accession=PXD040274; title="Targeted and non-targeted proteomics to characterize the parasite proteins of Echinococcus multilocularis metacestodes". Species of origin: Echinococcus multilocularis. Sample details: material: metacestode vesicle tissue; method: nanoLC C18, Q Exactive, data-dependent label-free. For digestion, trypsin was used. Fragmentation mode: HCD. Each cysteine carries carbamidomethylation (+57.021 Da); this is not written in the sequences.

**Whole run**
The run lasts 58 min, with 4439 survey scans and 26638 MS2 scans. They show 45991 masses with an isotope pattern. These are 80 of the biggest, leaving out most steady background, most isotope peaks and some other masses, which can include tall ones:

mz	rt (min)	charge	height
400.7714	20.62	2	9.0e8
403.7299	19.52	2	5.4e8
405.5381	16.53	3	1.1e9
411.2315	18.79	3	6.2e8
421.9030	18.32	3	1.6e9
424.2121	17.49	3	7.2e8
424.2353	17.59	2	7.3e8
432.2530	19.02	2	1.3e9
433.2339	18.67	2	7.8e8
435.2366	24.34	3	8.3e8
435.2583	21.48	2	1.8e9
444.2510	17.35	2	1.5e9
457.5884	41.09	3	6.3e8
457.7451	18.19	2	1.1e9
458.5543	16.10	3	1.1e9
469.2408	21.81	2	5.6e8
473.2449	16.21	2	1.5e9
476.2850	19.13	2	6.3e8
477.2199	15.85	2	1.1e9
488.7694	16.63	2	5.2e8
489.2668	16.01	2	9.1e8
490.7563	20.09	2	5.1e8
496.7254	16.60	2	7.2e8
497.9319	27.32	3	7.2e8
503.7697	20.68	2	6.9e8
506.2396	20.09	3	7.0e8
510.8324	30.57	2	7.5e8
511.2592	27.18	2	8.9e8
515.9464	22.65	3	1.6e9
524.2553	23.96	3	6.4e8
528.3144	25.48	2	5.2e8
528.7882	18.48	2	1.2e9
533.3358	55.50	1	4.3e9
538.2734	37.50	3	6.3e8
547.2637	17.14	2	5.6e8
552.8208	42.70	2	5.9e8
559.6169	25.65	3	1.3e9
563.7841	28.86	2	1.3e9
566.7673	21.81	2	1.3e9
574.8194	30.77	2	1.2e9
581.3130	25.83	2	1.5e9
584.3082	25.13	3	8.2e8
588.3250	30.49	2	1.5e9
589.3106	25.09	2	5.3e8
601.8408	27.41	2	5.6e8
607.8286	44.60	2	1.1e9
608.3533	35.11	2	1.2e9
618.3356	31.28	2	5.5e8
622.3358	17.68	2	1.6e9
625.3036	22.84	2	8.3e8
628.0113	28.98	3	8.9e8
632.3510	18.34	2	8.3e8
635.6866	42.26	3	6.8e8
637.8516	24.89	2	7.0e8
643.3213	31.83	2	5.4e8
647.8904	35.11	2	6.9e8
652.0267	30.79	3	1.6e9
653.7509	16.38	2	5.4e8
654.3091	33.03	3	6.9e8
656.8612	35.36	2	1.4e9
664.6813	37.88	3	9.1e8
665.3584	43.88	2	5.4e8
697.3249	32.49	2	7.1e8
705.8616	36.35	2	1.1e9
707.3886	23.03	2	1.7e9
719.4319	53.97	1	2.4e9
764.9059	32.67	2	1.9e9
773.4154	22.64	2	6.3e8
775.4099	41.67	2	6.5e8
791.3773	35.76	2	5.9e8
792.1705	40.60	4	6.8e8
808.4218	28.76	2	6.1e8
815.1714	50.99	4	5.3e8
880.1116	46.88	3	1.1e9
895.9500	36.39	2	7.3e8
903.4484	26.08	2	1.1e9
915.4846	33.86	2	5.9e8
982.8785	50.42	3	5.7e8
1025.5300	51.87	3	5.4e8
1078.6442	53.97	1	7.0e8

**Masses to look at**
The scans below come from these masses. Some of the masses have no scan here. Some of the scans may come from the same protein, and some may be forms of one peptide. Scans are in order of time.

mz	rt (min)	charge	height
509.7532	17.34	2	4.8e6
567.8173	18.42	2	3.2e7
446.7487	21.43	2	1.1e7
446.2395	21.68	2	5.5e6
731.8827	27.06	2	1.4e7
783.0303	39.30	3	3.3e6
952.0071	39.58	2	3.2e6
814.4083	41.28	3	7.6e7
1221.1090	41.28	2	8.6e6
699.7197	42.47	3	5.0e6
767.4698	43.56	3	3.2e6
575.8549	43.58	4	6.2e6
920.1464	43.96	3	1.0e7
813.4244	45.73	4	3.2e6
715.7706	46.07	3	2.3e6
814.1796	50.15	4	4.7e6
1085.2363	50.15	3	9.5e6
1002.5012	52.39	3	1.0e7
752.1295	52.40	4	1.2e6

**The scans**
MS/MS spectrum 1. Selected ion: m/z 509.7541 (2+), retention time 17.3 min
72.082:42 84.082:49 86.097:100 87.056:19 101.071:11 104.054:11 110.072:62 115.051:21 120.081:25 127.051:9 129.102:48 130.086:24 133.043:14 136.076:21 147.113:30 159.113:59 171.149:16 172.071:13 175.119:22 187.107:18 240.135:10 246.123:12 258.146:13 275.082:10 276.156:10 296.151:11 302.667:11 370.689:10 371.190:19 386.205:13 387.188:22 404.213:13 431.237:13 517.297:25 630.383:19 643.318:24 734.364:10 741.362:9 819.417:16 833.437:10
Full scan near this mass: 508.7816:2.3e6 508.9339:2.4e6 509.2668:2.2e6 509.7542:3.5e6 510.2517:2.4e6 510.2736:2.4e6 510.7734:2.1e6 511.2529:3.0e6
Shortlist: {"GGGGCLIQEK": "near certain, 99%"}
Explained peaks: 84.082 = immonium K-NH3, 86.097 = immonium L/I, 87.056 = a2, 101.071 = immonium Q, 115.051 = b2, 129.102 = y1-H2O, 130.086 = y1-NH3, 133.043 = immonium C(cam), 147.113 = y1, 172.071 = b3, 258.146 = y2-H2O, 275.082 = GGC internal, 276.156 = y2, 371.190 = IQE internal, 386.205 = y3-H2O, 387.188 = y3-NH3, 404.213 = y3, 517.297 = y4, 630.383 = y5

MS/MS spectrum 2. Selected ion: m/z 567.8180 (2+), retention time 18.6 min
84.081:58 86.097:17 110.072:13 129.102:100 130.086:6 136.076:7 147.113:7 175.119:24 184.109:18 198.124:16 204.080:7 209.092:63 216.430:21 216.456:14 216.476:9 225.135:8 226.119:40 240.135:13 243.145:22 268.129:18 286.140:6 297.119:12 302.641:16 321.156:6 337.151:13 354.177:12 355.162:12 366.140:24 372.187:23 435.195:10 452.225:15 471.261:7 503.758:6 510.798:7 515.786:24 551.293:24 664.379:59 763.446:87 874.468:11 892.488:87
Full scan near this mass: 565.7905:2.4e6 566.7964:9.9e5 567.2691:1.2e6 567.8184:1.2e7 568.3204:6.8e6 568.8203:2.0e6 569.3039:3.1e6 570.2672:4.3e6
Shortlist: {"NKEVLVNYR": "near certain, 99%"}
Explained peaks: 84.081 = immonium K-NH3, 86.097 = immonium L/I, 136.076 = immonium Y, 175.119 = y1, 225.135 = b2-H2O, 226.119 = b2-NH3, 243.145 = b2, 321.156 = y2-NH3, 354.177 = b3-H2O, 355.162 = b3-NH3, 372.187 = b3, 435.195 = y3-NH3, 452.225 = y3, 471.261 = b4, 510.798 = y8 2+, 551.293 = y4, 664.379 = y5, 763.446 = y6, 892.488 = y7

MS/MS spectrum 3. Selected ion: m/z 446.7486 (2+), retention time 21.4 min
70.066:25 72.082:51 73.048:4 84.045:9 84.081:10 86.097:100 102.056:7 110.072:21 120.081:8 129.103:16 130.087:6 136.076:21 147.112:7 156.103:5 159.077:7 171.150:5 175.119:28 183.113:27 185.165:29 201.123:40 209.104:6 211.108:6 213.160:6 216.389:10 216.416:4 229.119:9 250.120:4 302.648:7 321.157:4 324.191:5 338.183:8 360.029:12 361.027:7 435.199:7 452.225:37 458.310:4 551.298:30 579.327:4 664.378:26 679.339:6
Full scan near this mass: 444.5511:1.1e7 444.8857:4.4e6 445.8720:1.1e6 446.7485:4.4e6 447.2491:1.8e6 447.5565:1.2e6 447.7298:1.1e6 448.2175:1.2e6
Compared with scan 2, this peptide measures about 242.14 Da lighter. Shared peaks include that scan's y1, y3, y4 and y5. Moved by the same mass: scan 2's b4 to 229.119 (b2 here).
Shortlist: {"EVLVNYR": "near certain, 99%"}
Explained peaks: 72.082 = immonium V, 84.045 = immonium E-H2O, 86.097 = immonium L/I, 102.056 = a1, 136.076 = immonium Y, 175.119 = y1, 185.165 = VL-CO internal, 201.123 = a2, 211.108 = b2-H2O, 213.160 = VL internal, 229.119 = b2, 321.157 = y2-NH3, 324.191 = b3-H2O, 338.183 = y2, 435.199 = y3-NH3, 452.225 = y3, 551.298 = y4, 664.378 = y5

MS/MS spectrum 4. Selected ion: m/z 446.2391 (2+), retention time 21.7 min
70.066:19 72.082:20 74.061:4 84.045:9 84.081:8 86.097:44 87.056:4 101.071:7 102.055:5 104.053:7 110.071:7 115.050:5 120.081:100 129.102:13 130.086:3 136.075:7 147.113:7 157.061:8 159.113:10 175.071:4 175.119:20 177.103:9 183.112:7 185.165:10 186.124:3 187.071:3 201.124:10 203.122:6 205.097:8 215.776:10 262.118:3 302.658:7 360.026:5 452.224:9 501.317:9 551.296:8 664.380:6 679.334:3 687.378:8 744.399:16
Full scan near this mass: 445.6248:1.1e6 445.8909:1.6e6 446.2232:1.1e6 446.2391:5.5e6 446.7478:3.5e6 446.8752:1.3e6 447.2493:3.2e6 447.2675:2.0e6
Shortlist: {"FGGEVNIR": "near certain, 99%"}
Explained peaks: 72.082 = immonium V, 84.045 = immonium E-H2O, 86.097 = immonium L/I, 87.056 = immonium N, 102.055 = immonium E, 115.050 = GG internal, 120.081 = immonium F, 175.119 = y1, 177.103 = a2, 187.071 = GE internal, 205.097 = b2, 262.118 = b3, 501.317 = y4, 687.378 = y6, 744.399 = y7

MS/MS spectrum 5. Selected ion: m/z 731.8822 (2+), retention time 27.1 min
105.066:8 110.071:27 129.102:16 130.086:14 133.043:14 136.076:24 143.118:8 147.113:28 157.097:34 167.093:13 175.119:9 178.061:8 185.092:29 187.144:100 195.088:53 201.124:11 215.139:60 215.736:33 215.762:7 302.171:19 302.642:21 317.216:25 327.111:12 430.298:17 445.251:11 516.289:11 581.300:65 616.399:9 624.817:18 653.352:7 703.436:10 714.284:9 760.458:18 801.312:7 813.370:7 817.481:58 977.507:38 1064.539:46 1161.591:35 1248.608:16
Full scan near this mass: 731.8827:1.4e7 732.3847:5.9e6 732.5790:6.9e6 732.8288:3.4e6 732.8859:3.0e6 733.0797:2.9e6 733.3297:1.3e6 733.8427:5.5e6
Shortlist: {"TLSPSCGGSSVIGIK": "near certain, 99%"}
Explained peaks: 129.102 = y1-H2O, 130.086 = y1-NH3, 133.043 = immonium C(cam), 147.113 = y1, 157.097 = SP-CO internal, 185.092 = SP internal, 187.144 = a2, 201.124 = LS internal, 215.139 = b2, 302.171 = b3, 317.216 = y3, 430.298 = y4, 581.300 = y12 2+, 616.399 = y6, 624.817 = y13 2+, 703.436 = y7, 760.458 = y8, 817.481 = y9, 977.507 = y10, 1064.539 = y11, 1161.591 = y12, 1248.608 = y13

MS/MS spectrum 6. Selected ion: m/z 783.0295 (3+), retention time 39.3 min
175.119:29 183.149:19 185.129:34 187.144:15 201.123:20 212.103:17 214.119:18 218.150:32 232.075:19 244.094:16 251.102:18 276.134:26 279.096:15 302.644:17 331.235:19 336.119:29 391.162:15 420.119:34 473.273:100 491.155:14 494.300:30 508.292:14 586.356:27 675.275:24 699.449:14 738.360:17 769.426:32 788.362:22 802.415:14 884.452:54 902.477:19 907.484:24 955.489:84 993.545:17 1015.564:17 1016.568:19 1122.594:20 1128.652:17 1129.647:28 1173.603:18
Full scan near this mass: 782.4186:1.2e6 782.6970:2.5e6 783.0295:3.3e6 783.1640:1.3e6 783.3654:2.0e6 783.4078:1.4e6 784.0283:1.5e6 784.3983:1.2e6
Shortlist: {"VNECTALACSGDIADFQYLAK as its M+1 isotope": "very likely, 90%"}
Explained peaks: 201.123 = y2-NH3, 214.119 = b2, 218.150 = y2, 331.235 = y3, 391.162 = DFQ internal, 420.119 = CSGD internal, 494.300 = y4, 675.275 = b6, 769.426 = y6, 788.362 = b7, 884.452 = y7, 955.489 = y8

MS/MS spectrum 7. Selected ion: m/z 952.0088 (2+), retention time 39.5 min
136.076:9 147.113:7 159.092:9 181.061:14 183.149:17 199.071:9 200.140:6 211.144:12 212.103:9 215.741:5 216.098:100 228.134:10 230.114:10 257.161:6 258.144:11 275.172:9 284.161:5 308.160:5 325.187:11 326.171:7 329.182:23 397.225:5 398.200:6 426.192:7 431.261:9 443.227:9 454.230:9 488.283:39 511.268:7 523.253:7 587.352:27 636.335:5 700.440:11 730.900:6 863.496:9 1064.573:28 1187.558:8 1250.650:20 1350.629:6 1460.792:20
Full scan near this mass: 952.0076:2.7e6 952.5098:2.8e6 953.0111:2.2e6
Shortlist: {"SQLNPLWNSYIVGGVQK": "near certain, 99%"}
Explained peaks: 136.076 = immonium Y, 147.113 = y1, 159.092 = immonium W, 183.149 = PL-CO internal, 199.071 = b2-NH3, 200.140 = LN-CO internal, 211.144 = PL internal, 212.103 = NP internal, 216.098 = b2, 228.134 = LN internal, 257.161 = y2-H2O, 258.144 = y2-NH3, 275.172 = y2, 325.187 = LNP internal, 329.182 = b3, 397.225 = PLW internal, 431.261 = y4, 443.227 = b4, 488.283 = y5, 511.268 = NPLW internal, 523.253 = b5-NH3, 587.352 = y6, 636.335 = b6-NH3, 700.440 = y7, 730.900 = y13 2+, 863.496 = y8, 1064.573 = y10, 1250.650 = y11, 1460.792 = y13

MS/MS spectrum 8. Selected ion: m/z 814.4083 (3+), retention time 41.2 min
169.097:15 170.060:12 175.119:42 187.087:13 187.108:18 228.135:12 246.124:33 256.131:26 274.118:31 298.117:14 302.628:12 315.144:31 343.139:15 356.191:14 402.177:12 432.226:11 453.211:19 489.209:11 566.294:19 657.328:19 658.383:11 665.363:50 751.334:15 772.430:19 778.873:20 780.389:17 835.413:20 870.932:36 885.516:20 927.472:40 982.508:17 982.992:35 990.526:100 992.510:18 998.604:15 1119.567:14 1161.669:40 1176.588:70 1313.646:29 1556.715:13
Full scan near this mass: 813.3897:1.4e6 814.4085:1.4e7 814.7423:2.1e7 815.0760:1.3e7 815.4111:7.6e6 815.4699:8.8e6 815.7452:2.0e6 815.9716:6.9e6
Shortlist: {"VSSWQIALNEHGEPLDVLYDR": "near certain, 99%"}
Explained peaks: 169.097 = b2-H2O, 175.119 = y1, 187.108 = b2, 228.135 = LN internal, 246.124 = SW-CO internal, 256.131 = b3-H2O, 274.118 = SW internal, 315.144 = WQ internal, 402.177 = SWQ internal, 453.211 = y3, 489.209 = SSWQ internal, 566.294 = y4, 657.328 = y11 2+, 665.363 = y5, 778.873 = y13 2+, 780.389 = y6, 835.413 = y14 2+, 870.932 = y15 2+, 927.472 = y16 2+, 982.508 = b9-NH3, 982.992 = y17-NH3 2+, 990.526 = y8, 1119.567 = y9, 1176.588 = y10, 1313.646 = y11

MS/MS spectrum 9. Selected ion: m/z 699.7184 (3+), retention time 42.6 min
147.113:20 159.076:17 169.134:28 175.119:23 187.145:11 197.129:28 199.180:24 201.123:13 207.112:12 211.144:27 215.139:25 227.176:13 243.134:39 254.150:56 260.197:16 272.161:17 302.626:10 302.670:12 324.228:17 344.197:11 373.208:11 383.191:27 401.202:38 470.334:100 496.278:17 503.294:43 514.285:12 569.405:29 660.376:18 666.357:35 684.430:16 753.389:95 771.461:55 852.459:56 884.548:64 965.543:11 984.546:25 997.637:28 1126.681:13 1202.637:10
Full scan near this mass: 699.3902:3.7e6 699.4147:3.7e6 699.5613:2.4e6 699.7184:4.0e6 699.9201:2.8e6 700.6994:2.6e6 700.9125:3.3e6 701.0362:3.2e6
Shortlist: {"FKDGVIIAADTLVSYGSLAR as its M+1 isotope": "very likely, 90%"}
Explained peaks: 175.119 = y1, 254.150 = SLA-H2O internal, 272.161 = SLA internal, 401.202 = ADTL internal, 503.294 = y5, 660.376 = b6, 666.357 = y6, 753.389 = y7, 852.459 = y8, 965.543 = y9

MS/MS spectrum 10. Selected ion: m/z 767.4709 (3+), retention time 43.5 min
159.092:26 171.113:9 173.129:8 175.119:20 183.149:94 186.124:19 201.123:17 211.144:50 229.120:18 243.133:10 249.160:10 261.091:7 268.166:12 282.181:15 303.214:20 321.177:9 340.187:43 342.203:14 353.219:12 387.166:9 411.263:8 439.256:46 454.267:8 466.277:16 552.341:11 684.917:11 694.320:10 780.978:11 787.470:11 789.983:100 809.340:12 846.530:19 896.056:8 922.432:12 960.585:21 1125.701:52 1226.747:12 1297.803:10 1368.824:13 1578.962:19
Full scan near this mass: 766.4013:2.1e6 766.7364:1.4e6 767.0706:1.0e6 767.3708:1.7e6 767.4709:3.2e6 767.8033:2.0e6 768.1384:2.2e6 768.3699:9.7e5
Shortlist: {"GLPIEVIPIAATPIKLEIEKR": "near certain, 99%"}
Explained peaks: 171.113 = b2, 175.119 = y1, 183.149 = LP-CO internal, 201.123 = EV-CO internal, 211.144 = LP internal, 229.120 = EV internal, 243.133 = IE internal, 268.166 = b3, 282.181 = PIA internal, 303.214 = y2, 340.187 = PIE internal, 342.203 = IEV internal, 353.219 = PIAA internal, 439.256 = PIEV internal, 454.267 = PIAAT internal, 552.341 = PIEVI internal, 684.917 = y12 2+, 780.978 = y14-H2O 2+, 787.470 = y6, 789.983 = y14 2+, 846.530 = y15 2+, 896.056 = y16 2+, 960.585 = y17 2+, 1125.701 = y9, 1226.747 = y10, 1368.824 = y12, 1578.962 = y14

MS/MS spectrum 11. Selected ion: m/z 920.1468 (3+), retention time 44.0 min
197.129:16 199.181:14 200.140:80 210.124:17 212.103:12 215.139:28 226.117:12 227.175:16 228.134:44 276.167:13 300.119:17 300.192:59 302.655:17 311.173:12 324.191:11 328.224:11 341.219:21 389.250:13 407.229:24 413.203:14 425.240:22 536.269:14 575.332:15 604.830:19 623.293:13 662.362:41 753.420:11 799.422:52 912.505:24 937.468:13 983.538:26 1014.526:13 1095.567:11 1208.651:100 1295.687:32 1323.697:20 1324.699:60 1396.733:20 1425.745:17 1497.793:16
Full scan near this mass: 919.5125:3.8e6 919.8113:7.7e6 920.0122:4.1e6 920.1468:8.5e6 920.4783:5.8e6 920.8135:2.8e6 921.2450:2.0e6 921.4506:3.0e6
Shortlist: {"QVLTESLLGDGFTTSPQALHSWITR as its M+1 isotope": "near certain, 99%"}
Explained peaks: 197.129 = LT-H2O internal, 199.181 = LL-CO internal, 200.140 = a2, 210.124 = b2-H2O, 215.139 = LT internal, 226.117 = PQ internal, 227.175 = LL internal, 228.134 = b2, 276.167 = y2, 324.191 = b3-NH3, 341.219 = b3, 389.250 = y3, 425.240 = b4-NH3, 575.332 = y4, 604.830 = y10 2+, 662.362 = y5, 753.420 = b7-H2O, 799.422 = y6, 912.505 = y7, 937.468 = y17 2+, 983.538 = y8, 1095.567 = b11-H2O, 1208.651 = y10, 1295.687 = y11, 1396.733 = y12, 1497.793 = y13

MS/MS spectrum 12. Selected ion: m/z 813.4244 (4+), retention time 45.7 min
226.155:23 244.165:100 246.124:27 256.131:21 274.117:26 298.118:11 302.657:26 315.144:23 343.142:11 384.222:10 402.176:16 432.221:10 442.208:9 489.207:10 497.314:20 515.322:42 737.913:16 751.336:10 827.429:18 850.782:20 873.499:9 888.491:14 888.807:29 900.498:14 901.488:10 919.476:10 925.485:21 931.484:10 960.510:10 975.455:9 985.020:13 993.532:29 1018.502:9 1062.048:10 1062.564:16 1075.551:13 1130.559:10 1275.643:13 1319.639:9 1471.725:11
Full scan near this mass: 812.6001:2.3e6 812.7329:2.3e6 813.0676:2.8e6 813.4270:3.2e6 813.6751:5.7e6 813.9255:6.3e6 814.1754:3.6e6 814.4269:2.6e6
Shortlist: {"VSSWQIALNEHGEPLDVLYDRVVDIGTPK": "very likely, 90%"}
Explained peaks: 226.155 = y2-H2O, 244.165 = y2, 246.124 = SW-CO internal, 256.131 = b3-H2O, 274.117 = SW internal, 315.144 = WQ internal, 384.222 = y4-H2O, 402.176 = SWQ internal, 442.208 = b4-H2O, 489.207 = SSWQ internal, 497.314 = y5-H2O, 515.322 = y5, 737.913 = y13 2+, 850.782 = y23 3+, 900.498 = y16 2+, 985.020 = y18-NH3 2+, 993.532 = y18 2+, 1062.048 = y19 2+, 1275.643 = y23 2+

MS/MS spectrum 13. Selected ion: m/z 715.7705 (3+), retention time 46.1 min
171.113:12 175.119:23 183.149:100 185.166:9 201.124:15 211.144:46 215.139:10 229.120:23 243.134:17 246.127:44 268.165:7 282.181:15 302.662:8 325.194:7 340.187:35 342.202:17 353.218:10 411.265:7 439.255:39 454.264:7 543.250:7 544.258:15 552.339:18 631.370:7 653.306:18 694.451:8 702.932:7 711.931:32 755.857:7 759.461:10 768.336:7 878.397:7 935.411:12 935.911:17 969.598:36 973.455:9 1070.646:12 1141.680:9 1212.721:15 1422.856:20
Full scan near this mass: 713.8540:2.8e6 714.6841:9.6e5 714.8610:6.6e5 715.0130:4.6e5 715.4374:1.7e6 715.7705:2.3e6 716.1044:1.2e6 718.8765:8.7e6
Shortlist: {"GLPIEVIPIAATPIKLEIEK as its M+1 isotope": "very likely, 90%"}
Explained peaks: 171.113 = b2, 268.165 = b3, 282.181 = PIA internal, 340.187 = PIE internal, 342.202 = IEV internal, 353.218 = PIAA internal, 439.255 = PIEV internal, 454.264 = PIAAT internal, 552.339 = PIEVI internal, 631.370 = y5, 694.451 = PIKLEI internal, 702.932 = y13-H2O 2+, 711.931 = y13 2+, 759.461 = y6, 969.598 = y8, 1070.646 = y9, 1141.680 = y10, 1212.721 = y11, 1422.856 = y13

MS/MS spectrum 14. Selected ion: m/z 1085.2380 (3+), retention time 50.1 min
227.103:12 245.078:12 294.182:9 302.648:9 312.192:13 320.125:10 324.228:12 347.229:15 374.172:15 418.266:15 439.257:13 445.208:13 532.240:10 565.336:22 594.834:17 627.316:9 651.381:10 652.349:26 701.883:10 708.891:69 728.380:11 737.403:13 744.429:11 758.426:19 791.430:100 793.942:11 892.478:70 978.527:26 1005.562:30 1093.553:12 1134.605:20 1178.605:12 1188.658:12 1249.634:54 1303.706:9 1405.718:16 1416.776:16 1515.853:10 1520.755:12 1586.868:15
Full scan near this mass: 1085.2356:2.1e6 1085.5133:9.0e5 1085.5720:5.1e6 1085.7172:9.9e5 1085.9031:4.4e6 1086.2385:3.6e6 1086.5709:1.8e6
Shortlist: {"LPLTSLTDHPLLDVAFDGVDEITPEFASIK": "near certain, 99%"}
Explained peaks: 227.103 = PE internal, 245.078 = DE internal, 294.182 = PLT-H2O internal, 312.192 = PLT internal, 320.125 = FDG internal, 324.228 = b3, 347.229 = y3, 374.172 = PEF internal, 418.266 = y4, 439.257 = PLLD internal, 445.208 = PEFA internal, 532.240 = PEFAS internal, 565.336 = y5, 594.834 = b11 2+, 651.381 = b12 2+, 708.891 = b13 2+, 758.426 = b14 2+, 791.430 = y7, 793.942 = b15 2+, 892.478 = y8, 978.527 = b9, 1005.562 = y9, 1134.605 = y10, 1188.658 = b11, 1249.634 = y11, 1405.718 = y13, 1416.776 = b13, 1515.853 = b14, 1520.755 = y14, 1586.868 = b15

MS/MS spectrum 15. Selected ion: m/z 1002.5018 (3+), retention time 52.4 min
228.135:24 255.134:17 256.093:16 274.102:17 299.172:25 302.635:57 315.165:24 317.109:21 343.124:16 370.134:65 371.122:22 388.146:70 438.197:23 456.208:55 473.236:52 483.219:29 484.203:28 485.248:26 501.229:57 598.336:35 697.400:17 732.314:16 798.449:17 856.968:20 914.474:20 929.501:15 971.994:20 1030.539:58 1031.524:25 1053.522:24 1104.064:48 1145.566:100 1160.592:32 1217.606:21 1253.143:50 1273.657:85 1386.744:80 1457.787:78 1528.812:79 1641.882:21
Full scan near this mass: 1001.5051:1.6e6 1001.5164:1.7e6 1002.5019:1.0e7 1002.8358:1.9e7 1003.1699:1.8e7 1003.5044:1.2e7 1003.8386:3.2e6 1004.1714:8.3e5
Shortlist: {"ADSNIANLTYDDALAALKDTMTVLFYR": "near certain, 99%"}
Explained peaks: 228.135 = NI internal, 256.093 = b3-H2O, 274.102 = b3, 299.172 = NIA internal, 315.165 = SNI internal, 317.109 = DSN internal, 370.134 = b4-H2O, 371.122 = b4-NH3, 388.146 = b4, 473.236 = a5, 483.219 = b5-H2O, 484.203 = b5-NH3, 485.248 = y3, 501.229 = b5, 598.336 = y4, 697.400 = y5, 798.449 = y6, 856.968 = y15 2+, 914.474 = y16 2+, 929.501 = y7, 971.994 = y17 2+, 1030.539 = y8, 1053.522 = y18 2+, 1104.064 = y19 2+, 1145.566 = y9, 1160.592 = y20 2+, 1217.606 = y21 2+, 1253.143 = y22 2+, 1273.657 = y10, 1386.744 = y11, 1457.787 = y12, 1528.812 = y13, 1641.882 = y14

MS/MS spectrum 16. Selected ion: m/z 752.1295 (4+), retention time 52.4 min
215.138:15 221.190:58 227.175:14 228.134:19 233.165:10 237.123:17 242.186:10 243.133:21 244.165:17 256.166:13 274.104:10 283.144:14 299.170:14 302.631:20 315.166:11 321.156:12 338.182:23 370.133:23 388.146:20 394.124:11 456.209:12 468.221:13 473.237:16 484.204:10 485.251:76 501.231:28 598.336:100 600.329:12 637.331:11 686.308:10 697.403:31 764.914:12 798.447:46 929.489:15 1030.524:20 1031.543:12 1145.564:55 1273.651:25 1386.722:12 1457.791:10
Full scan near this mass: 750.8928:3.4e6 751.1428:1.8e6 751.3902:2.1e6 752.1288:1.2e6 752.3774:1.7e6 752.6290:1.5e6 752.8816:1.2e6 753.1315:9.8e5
Same neutral mass as scan 15, at another charge and at about the same time. Recurring here: that scan's y5, y6, y7, y8, y9, y10, y11 and y12.
Shortlist: {"ADSNIANLTYDDALAALKDTMTVLFYR": "near certain, 99%"}
Explained peaks: 215.138 = LT internal, 228.134 = NI internal, 242.186 = LK internal, 243.133 = y3 2+, 256.166 = ALA internal, 274.104 = b3, 299.170 = NIA internal, 315.166 = SNI internal, 321.156 = y2-NH3, 338.182 = y2, 370.133 = b4-H2O, 388.146 = b4, 394.124 = YDD internal, 468.221 = y3-NH3, 473.237 = a5, 484.204 = b5-NH3, 485.251 = y3, 501.231 = b5, 598.336 = y4, 637.331 = y10 2+, 686.308 = b7, 697.403 = y5, 764.914 = y13 2+, 798.447 = y6, 929.489 = y7, 1030.524 = y8, 1145.564 = y9, 1273.651 = y10, 1386.722 = y11, 1457.791 = y12

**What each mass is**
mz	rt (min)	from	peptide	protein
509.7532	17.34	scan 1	GGGGCLIQEK	ribose-5-phosphate isomerase (A0A068XYK6)
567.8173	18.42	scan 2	NKEVLVNYR	Enoyl-[acyl-carrier-protein] reductase, mitochondrial (A0A068Y8Y4)
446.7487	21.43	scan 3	EVLVNYR	Enoyl-[acyl-carrier-protein] reductase, mitochondrial (A0A068Y8Y4)
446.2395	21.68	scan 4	FGGEVNIR	ribose-5-phosphate isomerase (A0A068XYK6)
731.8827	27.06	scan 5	TLSPSCGGSSVIGIK	Proteasome subunit beta (A0A068YKA8)
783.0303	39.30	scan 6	VNECTALACSGDIADFQYLAK as its M+1 isotope	Proteasome subunit beta (A0A068YKA8)
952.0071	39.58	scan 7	SQLNPLWNSYIVGGVQK	Proteasome subunit beta (A0A068YKA8)
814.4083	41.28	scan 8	VSSWQIALNEHGEPLDVLYDR	Enoyl-[acyl-carrier-protein] reductase, mitochondrial (A0A068Y8Y4)
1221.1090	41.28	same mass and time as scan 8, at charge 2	VSSWQIALNEHGEPLDVLYDR	Enoyl-[acyl-carrier-protein] reductase, mitochondrial (A0A068Y8Y4)
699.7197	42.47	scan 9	FKDGVIIAADTLVSYGSLAR as its M+1 isotope	Proteasome subunit beta (A0A068YKA8)
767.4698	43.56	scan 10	GLPIEVIPIAATPIKLEIEKR	ribose-5-phosphate isomerase (A0A068XYK6)
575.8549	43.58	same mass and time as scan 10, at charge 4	GLPIEVIPIAATPIKLEIEKR	ribose-5-phosphate isomerase (A0A068XYK6)
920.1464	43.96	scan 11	QVLTESLLGDGFTTSPQALHSWITR as its M+1 isotope	Proteasome subunit beta (A0A068YKA8)
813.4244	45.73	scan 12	VSSWQIALNEHGEPLDVLYDRVVDIGTPK	Enoyl-[acyl-carrier-protein] reductase, mitochondrial (A0A068Y8Y4)
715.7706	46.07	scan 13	GLPIEVIPIAATPIKLEIEK as its M+1 isotope	ribose-5-phosphate isomerase (A0A068XYK6)
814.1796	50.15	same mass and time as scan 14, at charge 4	LPLTSLTDHPLLDVAFDGVDEITPEFASIK	ribose-5-phosphate isomerase (A0A068XYK6)
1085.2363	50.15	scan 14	LPLTSLTDHPLLDVAFDGVDEITPEFASIK	ribose-5-phosphate isomerase (A0A068XYK6)
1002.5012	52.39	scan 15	ADSNIANLTYDDALAALKDTMTVLFYR	Proteasome subunit beta (A0A068YKA8)
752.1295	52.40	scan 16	ADSNIANLTYDDALAALKDTMTVLFYR	Proteasome subunit beta (A0A068YKA8)

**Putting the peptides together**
- Scans 1, 4, 10, 13 and 14: 5 peptides of ribose-5-phosphate isomerase (EmuJ_001185300, A0A068XYK6). These scans cover residues 99-138 and 167-195 of its 268 residues.
- Scans 2, 3, 8 and 12: 4 peptides of Enoyl-[acyl-carrier-protein] reductase, mitochondrial (EmuJ_000727100, A0A068Y8Y4). These scans cover residues 20-57 of its 362 residues.
- Scans 5, 6, 7, 9, 11, 15 and 16: 6 peptides of Proteasome subunit beta (EmuJ_001150600, A0A068YKA8). These scans cover residues 20-54, 64-84, 89-113, 120-136 and 178-204 of its 244 residues.